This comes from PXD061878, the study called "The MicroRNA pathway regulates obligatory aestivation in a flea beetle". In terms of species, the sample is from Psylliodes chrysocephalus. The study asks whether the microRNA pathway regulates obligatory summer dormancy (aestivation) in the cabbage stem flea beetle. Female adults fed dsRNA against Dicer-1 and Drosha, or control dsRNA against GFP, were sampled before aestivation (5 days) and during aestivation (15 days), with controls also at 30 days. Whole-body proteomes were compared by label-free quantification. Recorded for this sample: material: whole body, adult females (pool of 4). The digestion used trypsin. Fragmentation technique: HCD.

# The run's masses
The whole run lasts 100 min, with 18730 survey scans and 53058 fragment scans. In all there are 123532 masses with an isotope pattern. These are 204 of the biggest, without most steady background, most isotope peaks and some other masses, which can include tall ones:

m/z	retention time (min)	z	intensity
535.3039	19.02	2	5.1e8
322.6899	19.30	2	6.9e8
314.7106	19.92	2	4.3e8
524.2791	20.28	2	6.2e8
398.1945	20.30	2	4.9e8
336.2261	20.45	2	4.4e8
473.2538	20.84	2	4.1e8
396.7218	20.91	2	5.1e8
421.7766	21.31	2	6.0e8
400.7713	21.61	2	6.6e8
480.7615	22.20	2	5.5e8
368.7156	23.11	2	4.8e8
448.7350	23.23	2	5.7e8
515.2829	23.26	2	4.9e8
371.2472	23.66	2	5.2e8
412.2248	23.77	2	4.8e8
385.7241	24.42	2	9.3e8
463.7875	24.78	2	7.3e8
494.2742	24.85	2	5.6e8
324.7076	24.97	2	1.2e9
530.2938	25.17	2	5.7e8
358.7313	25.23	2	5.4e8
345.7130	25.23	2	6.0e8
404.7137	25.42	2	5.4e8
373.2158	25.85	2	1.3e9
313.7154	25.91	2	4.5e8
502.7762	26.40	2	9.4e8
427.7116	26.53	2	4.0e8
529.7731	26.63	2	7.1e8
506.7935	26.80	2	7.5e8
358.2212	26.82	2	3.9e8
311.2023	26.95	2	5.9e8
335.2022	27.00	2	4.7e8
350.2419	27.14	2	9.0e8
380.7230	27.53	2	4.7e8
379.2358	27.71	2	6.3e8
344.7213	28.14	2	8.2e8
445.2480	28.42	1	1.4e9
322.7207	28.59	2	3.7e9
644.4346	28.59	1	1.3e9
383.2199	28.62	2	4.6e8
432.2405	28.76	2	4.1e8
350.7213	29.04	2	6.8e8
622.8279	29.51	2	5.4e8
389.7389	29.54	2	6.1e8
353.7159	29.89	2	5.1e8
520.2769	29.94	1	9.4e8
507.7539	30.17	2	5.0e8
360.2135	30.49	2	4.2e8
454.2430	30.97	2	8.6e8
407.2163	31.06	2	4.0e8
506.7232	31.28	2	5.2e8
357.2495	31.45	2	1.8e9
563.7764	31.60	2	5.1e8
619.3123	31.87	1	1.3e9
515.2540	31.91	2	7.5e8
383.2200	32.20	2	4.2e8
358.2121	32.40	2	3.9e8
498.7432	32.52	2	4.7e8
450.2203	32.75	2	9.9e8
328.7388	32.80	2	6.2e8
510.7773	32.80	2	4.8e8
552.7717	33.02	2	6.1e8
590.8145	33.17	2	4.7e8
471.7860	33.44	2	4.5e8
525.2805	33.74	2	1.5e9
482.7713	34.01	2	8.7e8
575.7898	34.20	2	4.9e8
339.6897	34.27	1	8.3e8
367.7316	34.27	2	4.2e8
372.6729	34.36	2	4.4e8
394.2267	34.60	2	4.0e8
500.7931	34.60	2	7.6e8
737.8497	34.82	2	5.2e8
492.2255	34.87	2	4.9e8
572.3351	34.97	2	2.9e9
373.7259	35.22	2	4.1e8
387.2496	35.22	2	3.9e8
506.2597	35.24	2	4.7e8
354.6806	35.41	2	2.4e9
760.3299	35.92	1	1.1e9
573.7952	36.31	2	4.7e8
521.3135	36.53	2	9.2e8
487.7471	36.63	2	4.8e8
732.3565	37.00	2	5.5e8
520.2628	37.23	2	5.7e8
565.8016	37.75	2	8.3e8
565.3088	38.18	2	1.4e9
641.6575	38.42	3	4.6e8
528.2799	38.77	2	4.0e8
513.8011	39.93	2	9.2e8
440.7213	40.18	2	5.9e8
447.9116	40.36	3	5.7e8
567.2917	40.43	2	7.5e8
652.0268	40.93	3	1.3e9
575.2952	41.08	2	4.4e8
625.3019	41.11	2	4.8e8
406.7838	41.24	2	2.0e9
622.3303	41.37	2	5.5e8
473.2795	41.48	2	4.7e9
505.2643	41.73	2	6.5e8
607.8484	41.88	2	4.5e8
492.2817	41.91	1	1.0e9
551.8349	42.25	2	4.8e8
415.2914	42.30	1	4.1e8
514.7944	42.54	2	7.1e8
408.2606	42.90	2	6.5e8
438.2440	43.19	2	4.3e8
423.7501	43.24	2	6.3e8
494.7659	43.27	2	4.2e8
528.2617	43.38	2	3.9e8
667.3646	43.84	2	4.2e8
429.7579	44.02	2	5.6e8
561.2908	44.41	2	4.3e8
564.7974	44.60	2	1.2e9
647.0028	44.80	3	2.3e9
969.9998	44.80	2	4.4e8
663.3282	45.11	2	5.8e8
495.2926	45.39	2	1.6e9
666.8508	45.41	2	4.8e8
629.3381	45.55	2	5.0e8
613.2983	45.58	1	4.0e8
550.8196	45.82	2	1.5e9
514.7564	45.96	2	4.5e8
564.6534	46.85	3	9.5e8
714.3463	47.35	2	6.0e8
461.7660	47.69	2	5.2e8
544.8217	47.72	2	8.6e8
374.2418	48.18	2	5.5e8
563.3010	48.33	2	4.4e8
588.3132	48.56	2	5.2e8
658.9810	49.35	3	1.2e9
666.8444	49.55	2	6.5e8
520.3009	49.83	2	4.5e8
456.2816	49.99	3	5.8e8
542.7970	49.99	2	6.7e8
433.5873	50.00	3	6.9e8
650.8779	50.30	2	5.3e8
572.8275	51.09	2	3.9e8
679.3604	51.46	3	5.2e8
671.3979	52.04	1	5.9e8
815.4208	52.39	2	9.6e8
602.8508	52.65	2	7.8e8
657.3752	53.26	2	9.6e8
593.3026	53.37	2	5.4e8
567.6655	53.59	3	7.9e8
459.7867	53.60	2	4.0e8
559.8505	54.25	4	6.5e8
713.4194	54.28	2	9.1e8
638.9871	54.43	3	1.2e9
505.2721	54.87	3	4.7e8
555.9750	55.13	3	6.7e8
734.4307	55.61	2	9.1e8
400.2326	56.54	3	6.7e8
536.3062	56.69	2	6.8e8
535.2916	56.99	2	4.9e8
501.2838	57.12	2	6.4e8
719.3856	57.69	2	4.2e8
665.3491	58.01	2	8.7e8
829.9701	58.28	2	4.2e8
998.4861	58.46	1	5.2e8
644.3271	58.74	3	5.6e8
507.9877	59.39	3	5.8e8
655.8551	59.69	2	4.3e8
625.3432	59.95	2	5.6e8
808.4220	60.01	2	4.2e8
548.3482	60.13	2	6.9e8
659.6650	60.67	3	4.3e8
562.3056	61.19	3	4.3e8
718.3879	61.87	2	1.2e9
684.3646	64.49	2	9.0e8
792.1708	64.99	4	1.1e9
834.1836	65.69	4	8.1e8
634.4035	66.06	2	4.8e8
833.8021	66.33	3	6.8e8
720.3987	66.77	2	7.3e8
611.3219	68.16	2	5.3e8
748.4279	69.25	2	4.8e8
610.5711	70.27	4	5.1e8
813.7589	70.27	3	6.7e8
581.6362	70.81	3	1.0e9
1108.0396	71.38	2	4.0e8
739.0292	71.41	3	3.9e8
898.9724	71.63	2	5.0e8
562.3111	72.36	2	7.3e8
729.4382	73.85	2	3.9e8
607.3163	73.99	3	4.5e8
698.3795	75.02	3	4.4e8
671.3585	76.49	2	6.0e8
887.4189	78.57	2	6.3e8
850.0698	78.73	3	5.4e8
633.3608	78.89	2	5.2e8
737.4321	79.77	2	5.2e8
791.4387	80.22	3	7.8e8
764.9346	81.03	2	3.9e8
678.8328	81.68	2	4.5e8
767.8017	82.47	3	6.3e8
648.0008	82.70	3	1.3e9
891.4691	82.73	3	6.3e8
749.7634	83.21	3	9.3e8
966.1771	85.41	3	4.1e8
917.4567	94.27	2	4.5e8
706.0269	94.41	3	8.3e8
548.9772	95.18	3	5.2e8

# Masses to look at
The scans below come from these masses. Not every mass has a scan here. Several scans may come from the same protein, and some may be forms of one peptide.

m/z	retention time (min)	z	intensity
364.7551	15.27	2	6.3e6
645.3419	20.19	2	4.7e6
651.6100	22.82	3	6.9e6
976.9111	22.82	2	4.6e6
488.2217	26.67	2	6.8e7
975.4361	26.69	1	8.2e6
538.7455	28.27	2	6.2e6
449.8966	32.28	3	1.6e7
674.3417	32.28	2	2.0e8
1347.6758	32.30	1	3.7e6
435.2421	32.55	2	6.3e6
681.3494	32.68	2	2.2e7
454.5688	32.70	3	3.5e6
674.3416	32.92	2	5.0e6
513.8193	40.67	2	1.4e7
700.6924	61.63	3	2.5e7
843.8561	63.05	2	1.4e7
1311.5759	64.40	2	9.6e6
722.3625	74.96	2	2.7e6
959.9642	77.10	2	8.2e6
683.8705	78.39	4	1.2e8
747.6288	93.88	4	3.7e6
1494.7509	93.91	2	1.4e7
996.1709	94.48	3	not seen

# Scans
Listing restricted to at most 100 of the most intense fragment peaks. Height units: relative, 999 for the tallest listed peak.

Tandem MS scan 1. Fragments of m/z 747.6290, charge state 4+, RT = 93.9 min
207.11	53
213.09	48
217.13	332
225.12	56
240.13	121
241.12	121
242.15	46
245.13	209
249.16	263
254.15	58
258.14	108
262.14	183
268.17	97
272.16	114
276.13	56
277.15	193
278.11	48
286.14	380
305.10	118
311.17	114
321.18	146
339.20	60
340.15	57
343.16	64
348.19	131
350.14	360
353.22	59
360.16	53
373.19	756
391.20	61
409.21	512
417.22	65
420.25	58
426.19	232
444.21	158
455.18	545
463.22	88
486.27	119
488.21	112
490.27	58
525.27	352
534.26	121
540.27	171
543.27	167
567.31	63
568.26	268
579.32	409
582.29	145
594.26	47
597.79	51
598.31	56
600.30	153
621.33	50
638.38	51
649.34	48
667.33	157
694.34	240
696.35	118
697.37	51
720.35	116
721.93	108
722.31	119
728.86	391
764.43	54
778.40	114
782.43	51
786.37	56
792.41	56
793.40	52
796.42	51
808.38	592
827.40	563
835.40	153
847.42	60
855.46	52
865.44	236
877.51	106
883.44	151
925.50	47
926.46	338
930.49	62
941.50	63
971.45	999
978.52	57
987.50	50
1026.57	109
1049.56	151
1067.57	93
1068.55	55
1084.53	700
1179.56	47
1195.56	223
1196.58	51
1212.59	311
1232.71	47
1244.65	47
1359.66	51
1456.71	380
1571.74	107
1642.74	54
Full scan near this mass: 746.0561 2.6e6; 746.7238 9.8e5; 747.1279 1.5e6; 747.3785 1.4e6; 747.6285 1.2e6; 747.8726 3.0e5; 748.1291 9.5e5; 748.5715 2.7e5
Match: DAVGTVGPVSIAIYADPFQLYNDGIFDK at M+2
Chance of being right: 99%
Close rivals: nothing close
From: Uncharacterized protein (PSYICH_LOCUS10087, A0A9P0GHP2)
Ion assignments: 971.45 = y8 | 373.19 = int. PFQ | 1084.53 = y9 | 808.38 = y7 | 409.21 = y3 | 579.32 = y5 | 728.86 = y12++ | 1456.71 = y12 | 286.14 = b3 | 350.14 = int. YAD | 525.27 = b6-H2O | 217.13 = int. PF-CO | 1212.59 = y10 | 249.16 = int. IY-CO | 694.34 = y6 | 865.44 = b10-H2O | 426.19 = b5-H2O | 1195.56 = y10-NH3 | 245.13 = int. PF | 277.15 = int. IY | 262.14 = y2 | 543.27 = b6 | 444.21 = b5 | 600.30 = b7 | 1049.56 = b12-H2O | 883.44 = b10 | 582.29 = b7-H2O | 348.19 = int. AIY | 534.26 = y9-NH3++ | 486.27 = int. PFQL | 720.35 = y12-NH3++ | 778.40 = b9-H2O | 272.16 = int. SIA | 488.21 = int. DPFQ | 258.14 = a3 | 1571.74 = y13 | 1067.57 = b12 | 463.22 = int. IYAD | 343.16 = b4 | 391.20 = y3-H2O | 353.22 = int. VGPV | 254.15 = int. VGP | 978.52 = b11-H2O | 786.37 = y13++ | 276.13 = int. FQ | 360.16 = int. DPF | 597.79 = y10-H2O++ | 697.37 = b8 | 796.42 = b9 | 1359.66 = y11 | 278.11 = int. YN | 213.09 = int. DP | 242.15 = int. QL

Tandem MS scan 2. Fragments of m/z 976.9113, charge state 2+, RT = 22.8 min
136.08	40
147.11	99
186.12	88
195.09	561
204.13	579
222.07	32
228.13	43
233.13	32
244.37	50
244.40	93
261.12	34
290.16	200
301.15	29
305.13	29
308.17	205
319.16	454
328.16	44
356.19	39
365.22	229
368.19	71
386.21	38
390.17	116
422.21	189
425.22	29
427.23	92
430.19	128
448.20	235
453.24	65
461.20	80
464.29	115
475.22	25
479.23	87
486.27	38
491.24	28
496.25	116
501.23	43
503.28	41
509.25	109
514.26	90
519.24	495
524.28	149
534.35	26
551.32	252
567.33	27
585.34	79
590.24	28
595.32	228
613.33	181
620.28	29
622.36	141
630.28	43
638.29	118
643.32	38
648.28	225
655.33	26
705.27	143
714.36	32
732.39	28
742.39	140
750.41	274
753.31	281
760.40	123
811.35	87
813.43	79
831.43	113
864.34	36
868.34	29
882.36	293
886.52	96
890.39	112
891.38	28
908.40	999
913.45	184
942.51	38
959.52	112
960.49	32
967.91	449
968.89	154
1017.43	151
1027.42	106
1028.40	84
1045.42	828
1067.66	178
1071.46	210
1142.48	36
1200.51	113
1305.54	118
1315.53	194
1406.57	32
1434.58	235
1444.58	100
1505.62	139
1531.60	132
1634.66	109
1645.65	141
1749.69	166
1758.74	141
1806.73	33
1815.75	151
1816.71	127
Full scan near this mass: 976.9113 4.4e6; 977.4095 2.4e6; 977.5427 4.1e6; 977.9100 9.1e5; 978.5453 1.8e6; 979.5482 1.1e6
Match: HGLNSEDEYPYEAEDGK
Chance of being right: 99%
Close rivals: nothing close
From: Uncharacterized protein (PSYICH_LOCUS10087, A0A9P0GHP2)
Ion assignments: 908.40 = y8 | 1045.42 = b9 | 204.13 = y2 | 195.09 = b2 | 519.24 = y5 | 319.16 = y3 | 967.91 = precursor-H2O++ | 882.36 = b8 | 753.31 = b7 | 448.20 = y4 | 1434.58 = b12 | 648.28 = y6 | 1071.46 = y9 | 308.17 = b3 | 290.16 = b3-H2O | 1315.53 = y11 | 422.21 = b4 | 1749.69 = b15 | 1815.75 = y16 | 1017.43 = a9 | 705.27 = int. PYEAED | 1645.65 = y14 | 1758.74 = y15 | 1505.62 = b13 | 1531.60 = y13 | 430.19 = y4-H2O | 1305.54 = b11 | 638.29 = b6 | 390.17 = int. EYP | 1200.51 = y10 | 890.39 = y8-H2O | 509.25 = b5 | 1634.66 = b14 | 1027.42 = b9-H2O | 1444.58 = y12 | 147.11 = y1 | 186.12 = y2-H2O | 811.35 = y7 | 1028.40 = b9-NH3 | 461.20 = int. PYEA | 228.13 = int. LN | 501.23 = y5-H2O | 630.28 = y6-H2O | 136.08 = imm. Y | 864.34 = b8-H2O | 1142.48 = b10 | 261.12 = int. YP | 233.13 = int. YP-CO | 620.28 = b6-H2O | 301.15 = y3-H2O | 491.24 = b5-H2O | 891.38 = y8-NH3

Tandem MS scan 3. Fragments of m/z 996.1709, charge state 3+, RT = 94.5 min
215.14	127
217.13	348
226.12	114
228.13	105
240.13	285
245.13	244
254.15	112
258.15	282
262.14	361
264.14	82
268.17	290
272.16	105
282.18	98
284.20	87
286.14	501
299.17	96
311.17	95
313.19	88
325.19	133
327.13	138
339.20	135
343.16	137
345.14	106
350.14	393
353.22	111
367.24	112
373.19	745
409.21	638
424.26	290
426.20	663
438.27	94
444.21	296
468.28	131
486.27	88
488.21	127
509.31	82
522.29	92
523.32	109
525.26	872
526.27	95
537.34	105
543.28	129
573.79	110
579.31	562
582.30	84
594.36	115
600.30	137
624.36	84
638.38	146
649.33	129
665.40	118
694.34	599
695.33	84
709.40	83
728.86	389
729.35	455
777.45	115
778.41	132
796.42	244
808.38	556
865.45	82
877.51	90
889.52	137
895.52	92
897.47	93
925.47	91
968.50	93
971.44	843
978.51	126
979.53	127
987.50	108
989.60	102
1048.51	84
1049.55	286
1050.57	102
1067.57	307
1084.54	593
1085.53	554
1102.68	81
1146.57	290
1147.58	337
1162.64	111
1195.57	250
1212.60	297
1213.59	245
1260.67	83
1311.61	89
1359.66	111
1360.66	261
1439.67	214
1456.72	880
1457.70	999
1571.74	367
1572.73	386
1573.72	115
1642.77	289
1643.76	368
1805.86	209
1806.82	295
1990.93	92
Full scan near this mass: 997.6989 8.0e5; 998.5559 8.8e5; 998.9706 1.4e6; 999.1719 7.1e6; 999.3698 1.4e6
Match: DAVGTVGPVSIAIYADPFQLYNDGIFDK at M+1
Chance of being right: 99%
Close rivals: nothing close
From: Uncharacterized protein (PSYICH_LOCUS10087, A0A9P0GHP2)
Ion assignments: 1456.72 = y12 | 525.26 = b6-H2O | 971.44 = y8 | 373.19 = int. PFQ | 426.20 = b5-H2O | 409.21 = y3 | 694.34 = y6 | 1084.54 = y9 | 579.31 = y5 | 808.38 = y7 | 286.14 = b3 | 729.35 = y12++ 13C | 350.14 = int. YAD | 728.86 = y12++ | 1572.73 = y13 13C | 1643.76 = y14 13C | 1571.74 = y13 | 262.14 = y2 | 217.13 = int. PF-CO | 1067.57 = b12 | 1212.60 = y10 | 444.21 = b5 | 1642.77 = y14 | 1049.55 = b12-H2O | 258.15 = a3 | 1360.66 = y11 13C | 1195.57 = y10-NH3 | 1213.59 = y22-NH3++ | 796.42 = b9 | 245.13 = int. PF | 1439.67 = y12-NH3 | 1805.86 = y15 | 600.30 = b7 | 343.16 = b4 | 778.41 = b9-H2O | 468.28 = int. PVSIA | 543.28 = b6 | 649.33 = int. PFQLY | 488.21 = int. DPFQ | 978.51 = b11-H2O | 254.15 = int. VGP | 1359.66 = y11 | 1162.64 = b13-H2O | 353.22 = int. VGPV | 272.16 = int. SIA | 228.13 = int. AVG | 522.29 = y4 | 486.27 = int. PFQL | 582.30 = b7-H2O | 865.45 = b10-H2O

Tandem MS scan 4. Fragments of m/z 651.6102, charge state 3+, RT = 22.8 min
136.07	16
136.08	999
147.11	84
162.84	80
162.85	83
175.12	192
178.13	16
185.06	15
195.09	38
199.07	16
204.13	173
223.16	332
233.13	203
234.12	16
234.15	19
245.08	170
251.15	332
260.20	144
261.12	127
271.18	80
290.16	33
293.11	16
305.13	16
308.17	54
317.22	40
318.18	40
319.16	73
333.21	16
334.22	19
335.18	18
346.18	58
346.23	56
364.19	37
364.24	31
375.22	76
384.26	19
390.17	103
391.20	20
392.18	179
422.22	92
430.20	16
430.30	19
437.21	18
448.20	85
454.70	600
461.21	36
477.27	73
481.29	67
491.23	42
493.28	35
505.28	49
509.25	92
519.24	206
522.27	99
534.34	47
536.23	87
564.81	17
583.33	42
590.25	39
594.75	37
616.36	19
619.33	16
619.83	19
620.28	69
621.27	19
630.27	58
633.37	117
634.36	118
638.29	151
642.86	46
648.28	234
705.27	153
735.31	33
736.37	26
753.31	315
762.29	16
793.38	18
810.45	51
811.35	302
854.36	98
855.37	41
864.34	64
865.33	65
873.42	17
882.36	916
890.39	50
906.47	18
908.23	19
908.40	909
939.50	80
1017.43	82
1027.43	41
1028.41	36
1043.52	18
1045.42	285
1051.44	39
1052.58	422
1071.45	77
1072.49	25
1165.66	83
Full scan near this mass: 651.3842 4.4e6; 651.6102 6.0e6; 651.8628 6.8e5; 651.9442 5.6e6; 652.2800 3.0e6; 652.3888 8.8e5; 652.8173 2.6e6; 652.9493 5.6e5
The same neutral mass as scan 2, at another charge and at about the same time. Recurring here: that scan's y2, y3, y4, y5, y6, y7, y8 and y9.
Match: HGLNSEDEYPYEAEDGK
Chance of being right: 99%
Close rivals: nothing close
From: Uncharacterized protein (PSYICH_LOCUS10087, A0A9P0GHP2)
Ion assignments: 136.08 = imm. Y | 882.36 = b8 | 908.40 = y8 | 454.70 = y8++ | 753.31 = b7 | 811.35 = y7 | 1045.42 = b9 | 648.28 = y6 | 519.24 = y5 | 233.13 = int. YP-CO | 204.13 = y2 | 245.08 = int. ED | 705.27 = int. PYEAED | 638.29 = b6 | 261.12 = int. YP | 390.17 = int. EYP | 854.36 = a8 | 509.25 = b5 | 422.22 = b4 | 536.23 = y9++ | 448.20 = y4 | 147.11 = y1 | 1017.43 = a9 | 1071.45 = y9 | 319.16 = y3 | 620.28 = b6-H2O | 865.33 = b8-NH3 | 864.34 = b8-H2O | 630.27 = y6-H2O | 308.17 = b3 | 890.39 = y8-H2O | 491.23 = b5-H2O | 590.25 = int. PYEAE | 195.09 = b2 | 290.16 = b3-H2O | 735.31 = b7-H2O | 621.27 = b6-NH3 | 293.11 = int. EY | 430.20 = y4-H2O

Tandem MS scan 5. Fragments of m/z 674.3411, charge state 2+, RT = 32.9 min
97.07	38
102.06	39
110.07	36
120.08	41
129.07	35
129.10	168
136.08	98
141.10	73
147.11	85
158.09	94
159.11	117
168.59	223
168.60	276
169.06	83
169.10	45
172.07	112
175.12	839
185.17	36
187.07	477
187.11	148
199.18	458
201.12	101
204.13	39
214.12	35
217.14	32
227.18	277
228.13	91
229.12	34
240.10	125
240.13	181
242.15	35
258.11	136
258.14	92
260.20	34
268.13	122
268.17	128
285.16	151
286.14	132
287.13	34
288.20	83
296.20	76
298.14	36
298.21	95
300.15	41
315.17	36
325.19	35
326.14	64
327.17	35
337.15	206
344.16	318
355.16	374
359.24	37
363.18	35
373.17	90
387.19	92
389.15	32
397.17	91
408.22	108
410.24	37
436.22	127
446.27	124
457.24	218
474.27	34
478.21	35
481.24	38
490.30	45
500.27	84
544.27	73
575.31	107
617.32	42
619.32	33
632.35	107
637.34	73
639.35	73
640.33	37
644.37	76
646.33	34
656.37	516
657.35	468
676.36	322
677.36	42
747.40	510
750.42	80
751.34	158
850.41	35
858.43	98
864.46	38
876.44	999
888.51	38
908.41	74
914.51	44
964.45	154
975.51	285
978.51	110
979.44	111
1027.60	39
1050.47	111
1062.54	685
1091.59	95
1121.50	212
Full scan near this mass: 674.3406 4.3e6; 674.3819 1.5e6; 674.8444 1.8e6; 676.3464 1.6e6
Match: EGVSVEATESALR
Chance of being right: 99%
Close rivals: nothing close
From: Uncharacterized protein (PSYICH_LOCUS10087, A0A9P0GHP2)
Ion assignments: 876.44 = y8 | 175.12 = y1 | 1062.54 = y10 | 747.40 = y7 | 187.07 = b2 | 355.16 = b4-H2O | 676.36 = y6 | 975.51 = y9 | 187.11 = int. VS | 286.14 = b3 | 446.27 = y4 | 268.13 = b3-H2O | 159.11 = int. VS-CO | 575.31 = y5 | 201.12 = int. VE-CO | 858.43 = y8-H2O | 158.09 = y1-NH3 | 387.19 = int. SVEA | 258.14 = a3 | 373.17 = b4 | 288.20 = y2 | 169.06 = b2-H2O | 169.10 = int. VS-H2O | 300.15 = int. VEA | 102.06 = a1 | 359.24 = y3 | 229.12 = int. VE

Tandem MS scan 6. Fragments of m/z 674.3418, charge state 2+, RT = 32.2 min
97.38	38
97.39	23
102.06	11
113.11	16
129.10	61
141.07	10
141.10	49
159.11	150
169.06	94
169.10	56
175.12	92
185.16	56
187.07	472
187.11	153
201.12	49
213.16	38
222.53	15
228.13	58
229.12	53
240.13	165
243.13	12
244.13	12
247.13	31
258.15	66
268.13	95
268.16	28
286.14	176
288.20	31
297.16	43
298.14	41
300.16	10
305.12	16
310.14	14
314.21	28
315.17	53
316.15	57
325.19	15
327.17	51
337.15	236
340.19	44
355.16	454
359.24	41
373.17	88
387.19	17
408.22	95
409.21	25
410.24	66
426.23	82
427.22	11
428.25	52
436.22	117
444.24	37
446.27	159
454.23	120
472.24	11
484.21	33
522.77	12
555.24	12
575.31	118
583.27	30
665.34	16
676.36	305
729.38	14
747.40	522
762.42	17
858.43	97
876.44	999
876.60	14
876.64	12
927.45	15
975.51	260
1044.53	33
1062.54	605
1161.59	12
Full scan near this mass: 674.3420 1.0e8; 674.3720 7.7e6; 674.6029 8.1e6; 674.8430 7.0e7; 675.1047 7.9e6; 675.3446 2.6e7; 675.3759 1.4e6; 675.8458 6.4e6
The same precursor as scan 5. Shared peaks include scan 5's y3, y4, y5, y6, y7, y8, y9 and y10.
Match: EGVSVEATESALR
Chance of being right: 99%
Close rivals: nothing close
From: Uncharacterized protein (PSYICH_LOCUS10087, A0A9P0GHP2)
Ion assignments: 876.44 = y8 | 1062.54 = y10 | 747.40 = y7 | 187.07 = b2 | 355.16 = b4-H2O | 676.36 = y6 | 975.51 = y9 | 286.14 = b3 | 446.27 = y4 | 187.11 = int. VS | 159.11 = int. VS-CO | 454.23 = b5-H2O | 575.31 = y5 | 858.43 = y8-H2O | 268.13 = b3-H2O | 169.06 = b2-H2O | 175.12 = y1 | 373.17 = b4 | 258.15 = a3 | 316.15 = int. SVE | 169.10 = int. VS-H2O | 229.12 = int. VE | 201.12 = int. VE-CO | 298.14 = int. SVE-H2O | 359.24 = y3 | 444.24 = a5 | 1044.53 = y10-H2O | 288.20 = y2 | 583.27 = b6-H2O | 387.19 = int. SVEA | 665.34 = precursor-H2O++ | 729.38 = y7-H2O | 522.77 = y10-H2O++ | 244.13 = int. GVS | 472.24 = b5 | 102.06 = a1 | 300.16 = int. VEA

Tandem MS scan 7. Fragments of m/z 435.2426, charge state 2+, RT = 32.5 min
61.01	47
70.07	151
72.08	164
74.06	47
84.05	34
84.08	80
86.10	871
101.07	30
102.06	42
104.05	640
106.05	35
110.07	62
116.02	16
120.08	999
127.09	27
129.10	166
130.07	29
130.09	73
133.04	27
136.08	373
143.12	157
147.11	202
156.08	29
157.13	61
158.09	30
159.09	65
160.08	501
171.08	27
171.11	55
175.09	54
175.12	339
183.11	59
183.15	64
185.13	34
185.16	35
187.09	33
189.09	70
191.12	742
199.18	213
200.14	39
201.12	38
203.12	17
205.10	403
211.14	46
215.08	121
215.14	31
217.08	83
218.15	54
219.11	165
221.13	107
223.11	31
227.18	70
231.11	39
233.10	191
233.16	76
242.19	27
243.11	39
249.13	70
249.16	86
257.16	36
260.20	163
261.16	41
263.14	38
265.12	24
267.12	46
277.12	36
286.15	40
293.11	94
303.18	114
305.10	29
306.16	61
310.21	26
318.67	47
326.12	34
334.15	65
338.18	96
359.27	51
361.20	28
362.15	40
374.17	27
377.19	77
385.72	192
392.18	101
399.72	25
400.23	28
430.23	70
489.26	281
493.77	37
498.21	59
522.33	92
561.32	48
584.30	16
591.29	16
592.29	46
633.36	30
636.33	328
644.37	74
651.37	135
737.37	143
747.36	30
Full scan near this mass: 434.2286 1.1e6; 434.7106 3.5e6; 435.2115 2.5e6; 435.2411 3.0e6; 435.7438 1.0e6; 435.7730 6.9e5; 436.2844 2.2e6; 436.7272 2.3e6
Match: AFEYVIK
Chance of being right: 95%
Close rivals: nothing close
From: Uncharacterized protein (PSYICH_LOCUS10087, A0A9P0GHP2)
Ion assignments: 120.08 = imm. F | 86.10 = imm. L/I | 191.12 = a2 | 136.08 = imm. Y | 147.11 = y1 | 129.10 = y1-H2O | 219.11 = b2 | 72.08 = imm. V | 260.20 = y2 | 651.37 = y5 | 392.18 = int. EYV | 522.33 = y4 | 84.08 = imm. K-NH3 | 130.09 = y1-NH3 | 359.27 = y3 | 102.06 = imm. E | 84.05 = imm. E-H2O | 633.36 = y5-H2O | 374.17 = int. EYV-H2O | 242.19 = y2-H2O | 399.72 = y6++

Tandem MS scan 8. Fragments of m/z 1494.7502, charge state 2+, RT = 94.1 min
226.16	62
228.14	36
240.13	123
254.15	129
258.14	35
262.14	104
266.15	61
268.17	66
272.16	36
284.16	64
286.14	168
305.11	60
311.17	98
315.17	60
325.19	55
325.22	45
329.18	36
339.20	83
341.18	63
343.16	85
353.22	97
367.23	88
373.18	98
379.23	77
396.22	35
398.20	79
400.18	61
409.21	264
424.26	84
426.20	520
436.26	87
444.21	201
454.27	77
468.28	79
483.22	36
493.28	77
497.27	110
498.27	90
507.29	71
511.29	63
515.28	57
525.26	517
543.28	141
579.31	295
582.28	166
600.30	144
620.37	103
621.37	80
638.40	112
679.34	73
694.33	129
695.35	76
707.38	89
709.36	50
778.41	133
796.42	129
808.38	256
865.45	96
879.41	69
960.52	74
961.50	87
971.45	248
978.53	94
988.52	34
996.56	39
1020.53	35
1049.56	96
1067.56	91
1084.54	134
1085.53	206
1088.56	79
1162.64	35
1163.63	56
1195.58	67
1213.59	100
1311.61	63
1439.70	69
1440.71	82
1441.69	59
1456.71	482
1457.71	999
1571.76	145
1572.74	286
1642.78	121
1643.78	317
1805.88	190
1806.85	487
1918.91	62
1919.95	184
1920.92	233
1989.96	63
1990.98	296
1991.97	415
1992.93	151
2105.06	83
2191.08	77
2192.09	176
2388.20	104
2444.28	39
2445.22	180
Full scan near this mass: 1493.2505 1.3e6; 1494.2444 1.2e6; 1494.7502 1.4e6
Match: DAVGTVGPVSIAIYADPFQLYNDGIFDK at M+3
Chance of being right: 90%
Close rivals: DAVGTVGPVSIAIYADPFQ[Deamidated]LYNDGIFDK at M+2 [10%]
From: Uncharacterized protein (PSYICH_LOCUS10087, A0A9P0GHP2)
Ion assignments, assuming the first: 1457.71 = y12 13C | 426.20 = b5-H2O | 525.26 = b6-H2O | 1456.71 = y12 | 1991.97 = y17 13C2 | 1643.78 = y14 13C | 1990.98 = y17 13C | 579.31 = y5 | 409.21 = y3 | 808.38 = y7 | 971.45 = y8 | 1085.53 = y9 13C | 444.21 = b5 | 286.14 = b3 | 582.28 = b7-H2O | 1571.76 = y13 | 600.30 = b7 | 543.28 = b6 | 1084.54 = y9 | 778.41 = b9-H2O | 694.33 = y6 | 254.15 = int. VGP | 796.42 = b9 | 1642.78 = y14 | 262.14 = y2 | 1213.59 = y22-NH3++ | 353.22 = int. VGPV | 865.45 = b10-H2O | 1049.56 = b12-H2O | 978.53 = b11-H2O | 1067.56 = b12 | 343.16 = b4 | 1440.71 = y12-NH3 13C | 468.28 = int. PVSIA | 679.34 = b8-H2O | 1439.70 = y12-NH3 | 1195.58 = y10-NH3 | 284.16 = int. PVS | 341.18 = int. GPVS | 1989.96 = y17 | 1918.91 = y16 | 400.18 = int. NDGI | 266.15 = int. PVS-H2O | 315.17 = a4 | 515.28 = a6 | 329.18 = int. AVGT | 228.14 = int. AVG | 272.16 = int. SIA | 258.14 = a3 | 1162.64 = b13-H2O

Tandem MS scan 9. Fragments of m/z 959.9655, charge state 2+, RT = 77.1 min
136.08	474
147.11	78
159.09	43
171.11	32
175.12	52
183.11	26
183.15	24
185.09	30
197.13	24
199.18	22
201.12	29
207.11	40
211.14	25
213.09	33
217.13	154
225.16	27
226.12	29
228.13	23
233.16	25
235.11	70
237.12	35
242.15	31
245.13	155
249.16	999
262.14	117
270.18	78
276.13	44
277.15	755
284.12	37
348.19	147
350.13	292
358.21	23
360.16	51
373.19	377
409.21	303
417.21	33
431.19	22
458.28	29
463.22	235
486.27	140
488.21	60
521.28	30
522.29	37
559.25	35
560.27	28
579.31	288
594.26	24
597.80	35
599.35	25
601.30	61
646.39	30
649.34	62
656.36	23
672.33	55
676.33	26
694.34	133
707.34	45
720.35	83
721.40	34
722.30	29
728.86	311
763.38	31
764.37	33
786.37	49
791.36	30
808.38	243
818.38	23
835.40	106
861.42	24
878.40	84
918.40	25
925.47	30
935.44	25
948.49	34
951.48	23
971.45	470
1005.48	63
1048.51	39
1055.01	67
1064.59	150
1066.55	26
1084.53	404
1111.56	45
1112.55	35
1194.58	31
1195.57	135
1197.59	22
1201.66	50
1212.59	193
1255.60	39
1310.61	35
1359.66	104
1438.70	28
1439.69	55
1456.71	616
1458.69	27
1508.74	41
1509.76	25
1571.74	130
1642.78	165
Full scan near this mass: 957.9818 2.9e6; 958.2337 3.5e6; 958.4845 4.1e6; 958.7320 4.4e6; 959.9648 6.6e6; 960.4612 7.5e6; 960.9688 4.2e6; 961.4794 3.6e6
Match: IYADPFQLYNDGIFDK
Chance of being right: 99%
Close rivals: nothing close
From: Uncharacterized protein (PSYICH_LOCUS10087, A0A9P0GHP2)
Ion assignments: 249.16 = a2 | 277.15 = b2 | 1456.71 = y12 | 136.08 = imm. Y | 971.45 = y8 | 1084.53 = y9 | 373.19 = int. PFQ | 728.86 = y12++ | 409.21 = y3 | 350.13 = int. YAD | 579.31 = y5 | 808.38 = y7 | 463.22 = b4 | 1212.59 = y10 | 1642.78 = y14 | 245.13 = int. PF | 217.13 = int. PF-CO | 348.19 = b3 | 486.27 = int. PFQL | 1195.57 = y10-NH3 | 694.34 = y6 | 1571.74 = y13 | 262.14 = y2 | 835.40 = b7 | 1359.66 = y11 | 720.35 = y12-NH3++ | 147.11 = y1 | 235.11 = int. YA | 649.34 = int. PFQLY | 488.21 = int. DPFQ | 1439.69 = y12-NH3 | 360.16 = int. DPF | 786.37 = y13++ | 707.34 = b6 | 276.13 = int. FQ | 207.11 = int. YA-CO | 284.12 = int. ADP | 522.29 = y4 | 597.80 = y10-H2O++ | 948.49 = b8 | 213.09 = int. DP | 171.11 = int. GI | 1194.58 = y10-H2O | 242.15 = int. QL | 791.36 = y7-NH3 | 185.09 = int. DP-CO | 1438.70 = y12-H2O | 560.27 = b5 | 676.33 = y6-H2O | 818.38 = b7-NH3 | 431.19 = int. ADPF

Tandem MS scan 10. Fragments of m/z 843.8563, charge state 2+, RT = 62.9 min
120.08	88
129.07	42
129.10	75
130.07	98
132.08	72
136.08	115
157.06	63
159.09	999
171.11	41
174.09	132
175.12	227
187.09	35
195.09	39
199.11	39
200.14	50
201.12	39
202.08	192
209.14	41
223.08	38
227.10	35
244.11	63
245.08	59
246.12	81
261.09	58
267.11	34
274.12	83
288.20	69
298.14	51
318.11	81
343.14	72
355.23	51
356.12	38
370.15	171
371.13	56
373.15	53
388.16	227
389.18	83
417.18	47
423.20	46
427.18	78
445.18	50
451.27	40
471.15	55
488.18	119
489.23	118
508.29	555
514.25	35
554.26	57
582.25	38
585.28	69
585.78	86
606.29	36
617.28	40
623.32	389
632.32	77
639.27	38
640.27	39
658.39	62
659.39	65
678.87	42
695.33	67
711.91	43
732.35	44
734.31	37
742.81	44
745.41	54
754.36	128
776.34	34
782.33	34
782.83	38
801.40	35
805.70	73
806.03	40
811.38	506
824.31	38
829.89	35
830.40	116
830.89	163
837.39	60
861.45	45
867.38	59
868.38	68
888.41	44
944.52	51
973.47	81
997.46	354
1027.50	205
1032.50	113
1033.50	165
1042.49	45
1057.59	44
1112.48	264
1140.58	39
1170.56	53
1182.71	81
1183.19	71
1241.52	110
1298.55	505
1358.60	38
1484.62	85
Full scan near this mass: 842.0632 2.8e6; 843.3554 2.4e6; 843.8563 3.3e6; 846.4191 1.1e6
Match: NSWGEDWGMN[Deamidated]GYLR at M+1
Chance of being right: 90%
Close rivals: nothing close
From: Uncharacterized protein (PSYICH_LOCUS10087, A0A9P0GHP2)
Ion assignments: 159.09 = imm. W | 508.29 = y4 | 811.38 = y7 | 1298.55 = y11 | 623.32 = y5 | 997.46 = y8 | 1112.48 = y9 | 175.12 = y1 | 388.16 = b3 | 202.08 = b2 | 370.15 = b3-H2O | 174.09 = a2 | 754.36 = y6 | 488.18 = int. WGED | 136.08 = imm. Y | 1241.52 = y10 | 1484.62 = y12 | 274.12 = int. SW | 246.12 = int. SW-CO | 427.18 = b4-H2O | 288.20 = y2 | 244.11 = int. WG | 245.08 = int. ED | 371.13 = b3-NH3 | 373.15 = int. WGE | 445.18 = b4 | 742.81 = y12++ | 451.27 = y3 | 606.29 = y5-NH3

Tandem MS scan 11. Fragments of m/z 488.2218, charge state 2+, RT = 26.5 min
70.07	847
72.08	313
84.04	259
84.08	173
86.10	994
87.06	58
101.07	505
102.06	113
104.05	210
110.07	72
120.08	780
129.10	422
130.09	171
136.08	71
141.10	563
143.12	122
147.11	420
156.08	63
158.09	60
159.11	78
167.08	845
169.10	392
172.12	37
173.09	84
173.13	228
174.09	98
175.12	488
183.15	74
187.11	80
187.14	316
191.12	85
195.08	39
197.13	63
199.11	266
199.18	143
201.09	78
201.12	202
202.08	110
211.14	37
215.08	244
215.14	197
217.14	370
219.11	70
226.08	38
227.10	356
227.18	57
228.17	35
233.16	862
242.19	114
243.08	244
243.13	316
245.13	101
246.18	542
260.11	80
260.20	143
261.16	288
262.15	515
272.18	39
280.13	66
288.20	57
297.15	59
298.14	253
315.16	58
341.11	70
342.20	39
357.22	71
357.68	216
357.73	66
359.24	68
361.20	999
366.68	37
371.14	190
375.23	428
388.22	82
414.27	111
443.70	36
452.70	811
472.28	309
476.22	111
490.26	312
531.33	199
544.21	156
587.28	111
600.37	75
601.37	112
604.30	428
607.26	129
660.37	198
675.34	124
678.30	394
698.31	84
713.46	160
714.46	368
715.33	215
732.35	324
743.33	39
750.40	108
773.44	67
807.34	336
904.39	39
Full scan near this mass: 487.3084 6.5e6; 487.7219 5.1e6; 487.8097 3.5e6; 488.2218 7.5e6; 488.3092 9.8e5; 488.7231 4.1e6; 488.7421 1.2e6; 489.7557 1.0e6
Match: APEAMDWR
Chance of being right: 99%
Close rivals: nothing close
From: Uncharacterized protein (PSYICH_LOCUS10087, A0A9P0GHP2)
Ion assignments: 361.20 = y2 | 70.07 = imm. P | 452.70 = y7++ | 141.10 = a2 | 175.12 = y1 | 678.30 = y5 | 169.10 = b2 | 807.34 = y6 | 84.04 = imm. E-H2O | 298.14 = b3 | 104.05 = imm. M | 544.21 = int. PEAMD | 607.26 = y4 | 102.06 = imm. E | 476.22 = y3 | 280.13 = b3-H2O | 158.09 = y1-NH3 | 904.39 = y7 | 443.70 = y7-H2O++

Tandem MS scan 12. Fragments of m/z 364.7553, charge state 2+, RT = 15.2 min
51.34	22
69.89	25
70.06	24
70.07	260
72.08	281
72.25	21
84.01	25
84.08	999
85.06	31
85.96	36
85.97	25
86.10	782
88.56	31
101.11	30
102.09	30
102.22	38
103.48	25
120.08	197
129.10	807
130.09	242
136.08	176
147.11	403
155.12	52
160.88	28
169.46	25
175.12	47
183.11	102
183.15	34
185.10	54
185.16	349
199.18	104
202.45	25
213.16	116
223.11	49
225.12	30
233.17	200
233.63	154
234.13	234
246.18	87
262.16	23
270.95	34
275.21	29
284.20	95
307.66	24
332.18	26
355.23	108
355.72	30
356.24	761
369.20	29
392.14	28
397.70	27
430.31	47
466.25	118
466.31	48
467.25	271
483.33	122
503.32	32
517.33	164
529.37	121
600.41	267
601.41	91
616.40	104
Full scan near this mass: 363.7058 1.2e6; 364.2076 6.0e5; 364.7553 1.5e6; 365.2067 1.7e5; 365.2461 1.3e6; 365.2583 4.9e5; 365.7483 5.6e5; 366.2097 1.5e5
Match: KAVLAVK
Chance of being right: 65%
Close rivals: KAIVAVK [10%]
From: Uncharacterized protein (PSYICH_LOCUS10087, A0A9P0GHP2), if the peptide is right
Ion assignments, assuming the first: 84.08 = imm. K-NH3 | 129.10 = y1-H2O | 86.10 = imm. L/I | 356.24 = precursor-NH3++ | 147.11 = y1 | 72.08 = imm. V | 600.41 = y6 | 130.09 = y1-NH3 | 233.17 = b5-H2O++ | 483.33 = b5 | 529.37 = y5 | 355.23 = int. AVLA | 183.11 = b2-NH3 | 284.20 = int. AVL | 246.18 = y2 | 466.31 = b5-NH3 | 430.31 = y4 | 101.11 = a1

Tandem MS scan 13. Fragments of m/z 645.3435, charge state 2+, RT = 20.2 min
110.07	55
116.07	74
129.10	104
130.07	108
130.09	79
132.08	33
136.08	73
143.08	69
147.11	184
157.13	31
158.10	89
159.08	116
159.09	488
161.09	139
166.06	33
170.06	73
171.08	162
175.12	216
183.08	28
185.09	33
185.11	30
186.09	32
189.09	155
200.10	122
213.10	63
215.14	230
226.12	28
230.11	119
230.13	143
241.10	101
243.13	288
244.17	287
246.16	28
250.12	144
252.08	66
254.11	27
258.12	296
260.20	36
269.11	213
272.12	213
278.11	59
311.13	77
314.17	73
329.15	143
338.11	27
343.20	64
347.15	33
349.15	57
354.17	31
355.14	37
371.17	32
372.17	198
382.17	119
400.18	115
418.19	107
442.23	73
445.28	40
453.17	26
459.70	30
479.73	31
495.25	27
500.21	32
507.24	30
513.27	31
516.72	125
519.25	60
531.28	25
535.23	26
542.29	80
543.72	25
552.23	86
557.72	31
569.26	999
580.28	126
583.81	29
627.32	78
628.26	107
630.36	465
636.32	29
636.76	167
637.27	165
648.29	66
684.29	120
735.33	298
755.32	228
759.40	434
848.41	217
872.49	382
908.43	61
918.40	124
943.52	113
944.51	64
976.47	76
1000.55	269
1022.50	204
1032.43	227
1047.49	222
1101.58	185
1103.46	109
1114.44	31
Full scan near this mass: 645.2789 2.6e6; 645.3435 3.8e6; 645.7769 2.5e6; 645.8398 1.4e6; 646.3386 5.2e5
Match: STTGALEGQNAIK
Chance of being right: 90%
Close rivals: nothing close
From: Uncharacterized protein (PSYICH_LOCUS10087, A0A9P0GHP2)
Ion assignments: 630.36 = y6 | 759.40 = y7 | 872.49 = y8 | 1000.55 = y10 | 272.12 = b3-H2O | 1101.58 = y11 | 147.11 = y1 | 171.08 = b2-H2O | 189.09 = b2 | 329.15 = b4-H2O | 161.09 = a2 | 400.18 = b5-H2O | 943.52 = y9 | 418.19 = b5 | 129.10 = y1-H2O | 542.29 = y11-H2O++ | 130.09 = y1-NH3 | 314.17 = int. ALE | 343.20 = int. TGAL | 445.28 = y4 | 260.20 = y2 | 347.15 = b4 | 371.17 = int. GQNA | 513.27 = b6-H2O | 531.28 = b6

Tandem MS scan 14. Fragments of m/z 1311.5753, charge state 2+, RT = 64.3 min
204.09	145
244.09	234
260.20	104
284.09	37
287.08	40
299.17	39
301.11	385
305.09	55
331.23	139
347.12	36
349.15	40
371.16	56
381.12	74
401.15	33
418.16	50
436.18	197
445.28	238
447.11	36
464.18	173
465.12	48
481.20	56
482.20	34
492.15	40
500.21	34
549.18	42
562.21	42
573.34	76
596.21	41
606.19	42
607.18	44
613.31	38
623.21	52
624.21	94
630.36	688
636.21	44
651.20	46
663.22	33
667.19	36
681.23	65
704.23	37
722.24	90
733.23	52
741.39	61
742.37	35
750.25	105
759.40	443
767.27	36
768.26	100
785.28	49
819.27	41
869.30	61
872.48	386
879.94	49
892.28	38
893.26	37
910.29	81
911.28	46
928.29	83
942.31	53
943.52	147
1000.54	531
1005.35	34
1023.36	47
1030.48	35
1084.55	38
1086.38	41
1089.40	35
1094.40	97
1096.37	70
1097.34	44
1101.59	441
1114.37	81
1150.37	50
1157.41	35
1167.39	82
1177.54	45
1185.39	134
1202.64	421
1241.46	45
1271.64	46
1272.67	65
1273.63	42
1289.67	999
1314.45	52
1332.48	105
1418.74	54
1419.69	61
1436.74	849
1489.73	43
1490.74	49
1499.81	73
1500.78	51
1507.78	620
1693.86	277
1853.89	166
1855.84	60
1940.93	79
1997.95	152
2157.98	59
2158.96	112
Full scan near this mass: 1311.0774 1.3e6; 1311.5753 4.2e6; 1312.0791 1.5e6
Match: DQGYC[Carbamidomethyl]GSC[Carbamidomethyl]WAFSTTGALEGQNAIK at M+1
Chance of being right: 99%
Close rivals: nothing close
From: Uncharacterized protein (PSYICH_LOCUS10087, A0A9P0GHP2)
Ion assignments: 1289.67 = y13 | 1436.74 = y14 | 630.36 = y6 | 1507.78 = y15 | 1000.54 = y10 | 759.40 = y7 | 1101.59 = y11 | 1202.64 = y12 | 872.48 = y8 | 301.11 = b3 | 1693.86 = y16 | 445.28 = y4 | 244.09 = b2 | 436.18 = a4 | 464.18 = b4 | 1853.89 = y17 | 1997.95 = y19 | 943.52 = y9 | 331.23 = y3 | 1332.48 = b11 | 750.25 = b7-H2O | 260.20 = y2 | 768.26 = b7 | 624.21 = b5 | 928.29 = b8 | 1167.39 = b10-H2O | 910.29 = b8-H2O | 1114.37 = b9 | 1940.93 = y18 | 573.34 = y5 | 381.12 = int. GYC[Carbamidomethyl] | 1096.37 = b9-H2O | 681.23 = b6 | 741.39 = y7-H2O | 2157.98 = y20 | 305.09 = int. C[Carbamidomethyl]GS | 1418.74 = y14-H2O | 418.16 = int. C[Carbamidomethyl]WA | 465.12 = int. C[Carbamidomethyl]GSC[Carbamidomethyl] | 607.18 = b5-NH3 | 1097.34 = b9-NH3 | 606.19 = b5-H2O | 596.21 = a5 | 1086.38 = a9 | 349.15 = int. QGY | 287.08 = int. C[Carbamidomethyl]GS-H2O | 299.17 = int. NAI | 284.09 = b3-NH3 | 347.12 = int. C[Carbamidomethyl]W | 742.37 = y7-NH3 | 663.22 = b6-H2O

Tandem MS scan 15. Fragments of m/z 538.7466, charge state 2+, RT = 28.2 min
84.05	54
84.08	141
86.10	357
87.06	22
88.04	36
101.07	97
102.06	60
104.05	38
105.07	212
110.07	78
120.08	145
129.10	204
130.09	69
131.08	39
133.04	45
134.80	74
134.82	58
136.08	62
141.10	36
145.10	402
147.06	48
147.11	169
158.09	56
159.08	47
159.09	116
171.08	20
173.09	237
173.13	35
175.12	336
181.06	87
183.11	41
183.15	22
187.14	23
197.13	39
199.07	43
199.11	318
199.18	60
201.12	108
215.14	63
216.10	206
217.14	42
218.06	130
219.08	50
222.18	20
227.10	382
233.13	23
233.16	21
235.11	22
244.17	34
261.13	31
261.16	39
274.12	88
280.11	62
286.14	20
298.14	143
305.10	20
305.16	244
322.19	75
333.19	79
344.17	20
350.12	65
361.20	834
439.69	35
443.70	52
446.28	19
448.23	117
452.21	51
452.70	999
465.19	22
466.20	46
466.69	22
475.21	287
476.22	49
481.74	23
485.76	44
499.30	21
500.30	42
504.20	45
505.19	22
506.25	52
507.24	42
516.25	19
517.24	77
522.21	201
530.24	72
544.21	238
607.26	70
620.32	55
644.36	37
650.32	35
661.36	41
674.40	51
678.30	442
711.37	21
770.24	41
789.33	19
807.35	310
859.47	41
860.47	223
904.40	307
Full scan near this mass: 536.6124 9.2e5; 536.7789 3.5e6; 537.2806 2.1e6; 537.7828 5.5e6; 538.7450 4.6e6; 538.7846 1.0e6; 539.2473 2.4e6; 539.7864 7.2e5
Against scan 11, this peptide measures about 101.05 Da heavier. Shared peaks include scan 11's y1, y2, y3, y4, y5, y6, y7 and y7++.
Match: TAPEAMDWR
Chance of being right: 99%
Close rivals: nothing close
From: Uncharacterized protein (PSYICH_LOCUS10087, A0A9P0GHP2)
Ion assignments: 452.70 = y7++ | 361.20 = y2 | 678.30 = y5 | 145.10 = a2 | 175.12 = y1 | 807.35 = y6 | 904.40 = y7 | 544.21 = int. PEAMD | 173.09 = b2 | 298.14 = int. APE | 159.09 = imm. W | 607.26 = y4 | 102.06 = imm. E | 158.09 = y1-NH3 | 84.05 = imm. E-H2O | 443.70 = y7-H2O++ | 476.22 = y3 | 104.05 = imm. M | 88.04 = imm. D | 344.17 = y2-NH3 | 789.33 = y6-H2O

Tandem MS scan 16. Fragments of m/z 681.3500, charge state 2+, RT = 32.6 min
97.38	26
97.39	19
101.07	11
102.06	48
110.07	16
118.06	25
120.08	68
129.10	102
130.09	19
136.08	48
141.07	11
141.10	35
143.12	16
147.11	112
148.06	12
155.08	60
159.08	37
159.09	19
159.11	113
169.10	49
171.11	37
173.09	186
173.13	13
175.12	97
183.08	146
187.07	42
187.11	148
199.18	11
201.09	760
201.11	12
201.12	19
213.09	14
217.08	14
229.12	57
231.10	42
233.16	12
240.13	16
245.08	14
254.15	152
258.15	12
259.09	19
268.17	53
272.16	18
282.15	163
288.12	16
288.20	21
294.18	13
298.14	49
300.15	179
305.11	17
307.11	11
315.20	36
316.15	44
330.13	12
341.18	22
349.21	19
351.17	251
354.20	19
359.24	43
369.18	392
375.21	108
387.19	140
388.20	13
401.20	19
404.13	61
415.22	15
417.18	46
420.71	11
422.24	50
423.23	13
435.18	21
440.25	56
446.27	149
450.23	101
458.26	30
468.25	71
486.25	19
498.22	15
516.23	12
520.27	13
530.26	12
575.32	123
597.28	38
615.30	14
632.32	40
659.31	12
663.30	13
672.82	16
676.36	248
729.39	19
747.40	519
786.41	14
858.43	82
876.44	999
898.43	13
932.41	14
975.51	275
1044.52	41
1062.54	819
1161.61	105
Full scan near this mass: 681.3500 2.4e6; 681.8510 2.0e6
Against scan 6, the neutral mass is about 14.02 Da heavier. Shared peaks include that scan's y3, y4, y5, y6, y7, y8, y9 and y10. Moved by the same mass: that scan's b2 to 201.09, b3 to 300.15, b4 to 387.19, b5 to 486.25.
Match: E[Methyl]GVSVEATESALR
Chance of being right: 90%
Close rivals: nothing close
From: Uncharacterized protein (PSYICH_LOCUS10087, A0A9P0GHP2)
Ion assignments: 876.44 = y8 | 1062.54 = y10 | 201.09 = b2 | 747.40 = y7 | 369.18 = b4-H2O | 975.51 = y9 | 676.36 = y6 | 173.09 = a2 | 300.15 = b3 | 282.15 = b3-H2O | 446.27 = y4 | 187.11 = int. VS | 183.08 = b2-H2O | 387.19 = b4 | 575.32 = y5 | 159.11 = int. VS-CO | 1161.61 = y11 | 175.12 = y1 | 858.43 = y8-H2O | 468.25 = b5-H2O | 229.12 = int. VE | 298.14 = int. SVE-H2O | 169.10 = int. VS-H2O | 102.06 = imm. E | 316.15 = int. SVE | 359.24 = y3 | 231.10 = int. TE | 597.28 = b6-H2O | 159.08 = int. SA | 458.26 = a5 | 288.20 = y2 | 401.20 = int. VEAT | 729.39 = y7-H2O | 486.25 = b5 | 201.12 = int. VE-CO | 272.16 = a3 | 288.12 = int. ESA | 415.22 = int. VSVE | 615.30 = b6 | 217.08 = int. ES | 213.09 = int. TE-H2O | 141.07 = int. SA-H2O

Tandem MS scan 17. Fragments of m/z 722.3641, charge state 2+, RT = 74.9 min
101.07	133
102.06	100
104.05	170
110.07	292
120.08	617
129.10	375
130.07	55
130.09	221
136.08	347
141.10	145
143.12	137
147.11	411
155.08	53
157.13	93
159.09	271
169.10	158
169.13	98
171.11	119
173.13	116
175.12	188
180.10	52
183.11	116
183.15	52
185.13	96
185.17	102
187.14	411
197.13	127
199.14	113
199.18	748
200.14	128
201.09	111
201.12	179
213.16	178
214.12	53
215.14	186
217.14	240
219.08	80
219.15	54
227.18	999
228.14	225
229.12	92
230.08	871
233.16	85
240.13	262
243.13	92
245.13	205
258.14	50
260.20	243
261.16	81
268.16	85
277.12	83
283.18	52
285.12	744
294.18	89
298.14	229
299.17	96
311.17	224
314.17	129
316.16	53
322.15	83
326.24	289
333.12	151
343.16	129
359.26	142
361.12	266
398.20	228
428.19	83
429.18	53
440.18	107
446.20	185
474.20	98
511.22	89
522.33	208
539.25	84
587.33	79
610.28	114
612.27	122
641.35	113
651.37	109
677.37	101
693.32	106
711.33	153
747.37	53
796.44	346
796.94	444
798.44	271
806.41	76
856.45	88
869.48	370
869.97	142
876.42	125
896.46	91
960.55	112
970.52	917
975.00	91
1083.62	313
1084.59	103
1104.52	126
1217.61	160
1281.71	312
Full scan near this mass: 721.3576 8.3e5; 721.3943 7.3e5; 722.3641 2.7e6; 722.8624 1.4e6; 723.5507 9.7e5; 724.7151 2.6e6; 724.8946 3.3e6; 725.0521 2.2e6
Relative to scan 7, this peptide measures about 574.24 Da heavier. The peaks in common include scan 7's y1, y2, y3, y4 and y5.
Match: GGDMLTAFEYVIK
Chance of being right: 99%
Close rivals: nothing close
From: Uncharacterized protein (PSYICH_LOCUS10087, A0A9P0GHP2)
Ion assignments: 970.52 = y8 | 230.08 = b3 | 120.08 = imm. F | 147.11 = y1 | 129.10 = y1-H2O | 869.48 = y7 | 136.08 = imm. Y | 798.44 = y6 | 361.12 = b4 | 260.20 = y2 | 130.09 = y1-NH3 | 522.33 = y4 | 446.20 = a5 | 104.05 = imm. M | 333.12 = a4 | 359.26 = y3 | 651.37 = y5 | 440.18 = int. FEY | 102.06 = imm. E | 474.20 = b5 | 511.22 = int. AFEY | 539.25 = int. FEYV

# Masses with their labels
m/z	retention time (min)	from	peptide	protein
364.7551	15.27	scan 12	KAVLAVK (uncertain)	Uncharacterized protein (A0A9P0GHP2), if the peptide is right
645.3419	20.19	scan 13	STTGALEGQNAIK	Uncharacterized protein (A0A9P0GHP2)
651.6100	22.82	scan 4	HGLNSEDEYPYEAEDGK	Uncharacterized protein (A0A9P0GHP2)
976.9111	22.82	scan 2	HGLNSEDEYPYEAEDGK	Uncharacterized protein (A0A9P0GHP2)
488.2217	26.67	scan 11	APEAMDWR	Uncharacterized protein (A0A9P0GHP2)
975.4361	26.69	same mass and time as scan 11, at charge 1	APEAMDWR	Uncharacterized protein (A0A9P0GHP2)
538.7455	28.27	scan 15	TAPEAMDWR	Uncharacterized protein (A0A9P0GHP2)
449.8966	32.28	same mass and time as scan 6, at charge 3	EGVSVEATESALR	Uncharacterized protein (A0A9P0GHP2)
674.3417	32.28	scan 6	EGVSVEATESALR	Uncharacterized protein (A0A9P0GHP2)
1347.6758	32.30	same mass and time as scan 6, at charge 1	EGVSVEATESALR	Uncharacterized protein (A0A9P0GHP2)
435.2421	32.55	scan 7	AFEYVIK	Uncharacterized protein (A0A9P0GHP2)
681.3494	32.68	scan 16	E[Methyl]GVSVEATESALR	Uncharacterized protein (A0A9P0GHP2)
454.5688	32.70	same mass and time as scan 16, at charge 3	E[Methyl]GVSVEATESALR	Uncharacterized protein (A0A9P0GHP2)
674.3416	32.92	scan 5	EGVSVEATESALR	Uncharacterized protein (A0A9P0GHP2)
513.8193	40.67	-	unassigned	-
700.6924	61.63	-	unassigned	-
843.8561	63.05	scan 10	NSWGEDWGMN[Deamidated]GYLR at M+1	Uncharacterized protein (A0A9P0GHP2)
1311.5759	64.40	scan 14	DQGYC[Carbamidomethyl]GSC[Carbamidomethyl]WAFSTTGALEGQNAIK at M+1	Uncharacterized protein (A0A9P0GHP2)
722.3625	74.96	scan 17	GGDMLTAFEYVIK	Uncharacterized protein (A0A9P0GHP2)
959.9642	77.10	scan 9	IYADPFQLYNDGIFDK	Uncharacterized protein (A0A9P0GHP2)
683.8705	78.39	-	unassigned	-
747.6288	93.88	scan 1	DAVGTVGPVSIAIYADPFQLYNDGIFDK at M+2	Uncharacterized protein (A0A9P0GHP2)
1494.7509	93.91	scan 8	DAVGTVGPVSIAIYADPFQLYNDGIFDK at M+3	Uncharacterized protein (A0A9P0GHP2)
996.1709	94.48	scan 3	DAVGTVGPVSIAIYADPFQLYNDGIFDK at M+1	Uncharacterized protein (A0A9P0GHP2)

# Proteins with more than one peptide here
- Scans 1, 2, 3, 4, 5, 6, 7, 8, 9, 10, 11, 13, 14, 15, 16 and 17: 11 peptides of Uncharacterized protein (PSYICH_LOCUS10087, A0A9P0GHP2). These scans cover residues 107-115, 125-148, 173-202, 215-255 and 287-300 of its 320 residues. Scan 12 may belong here too.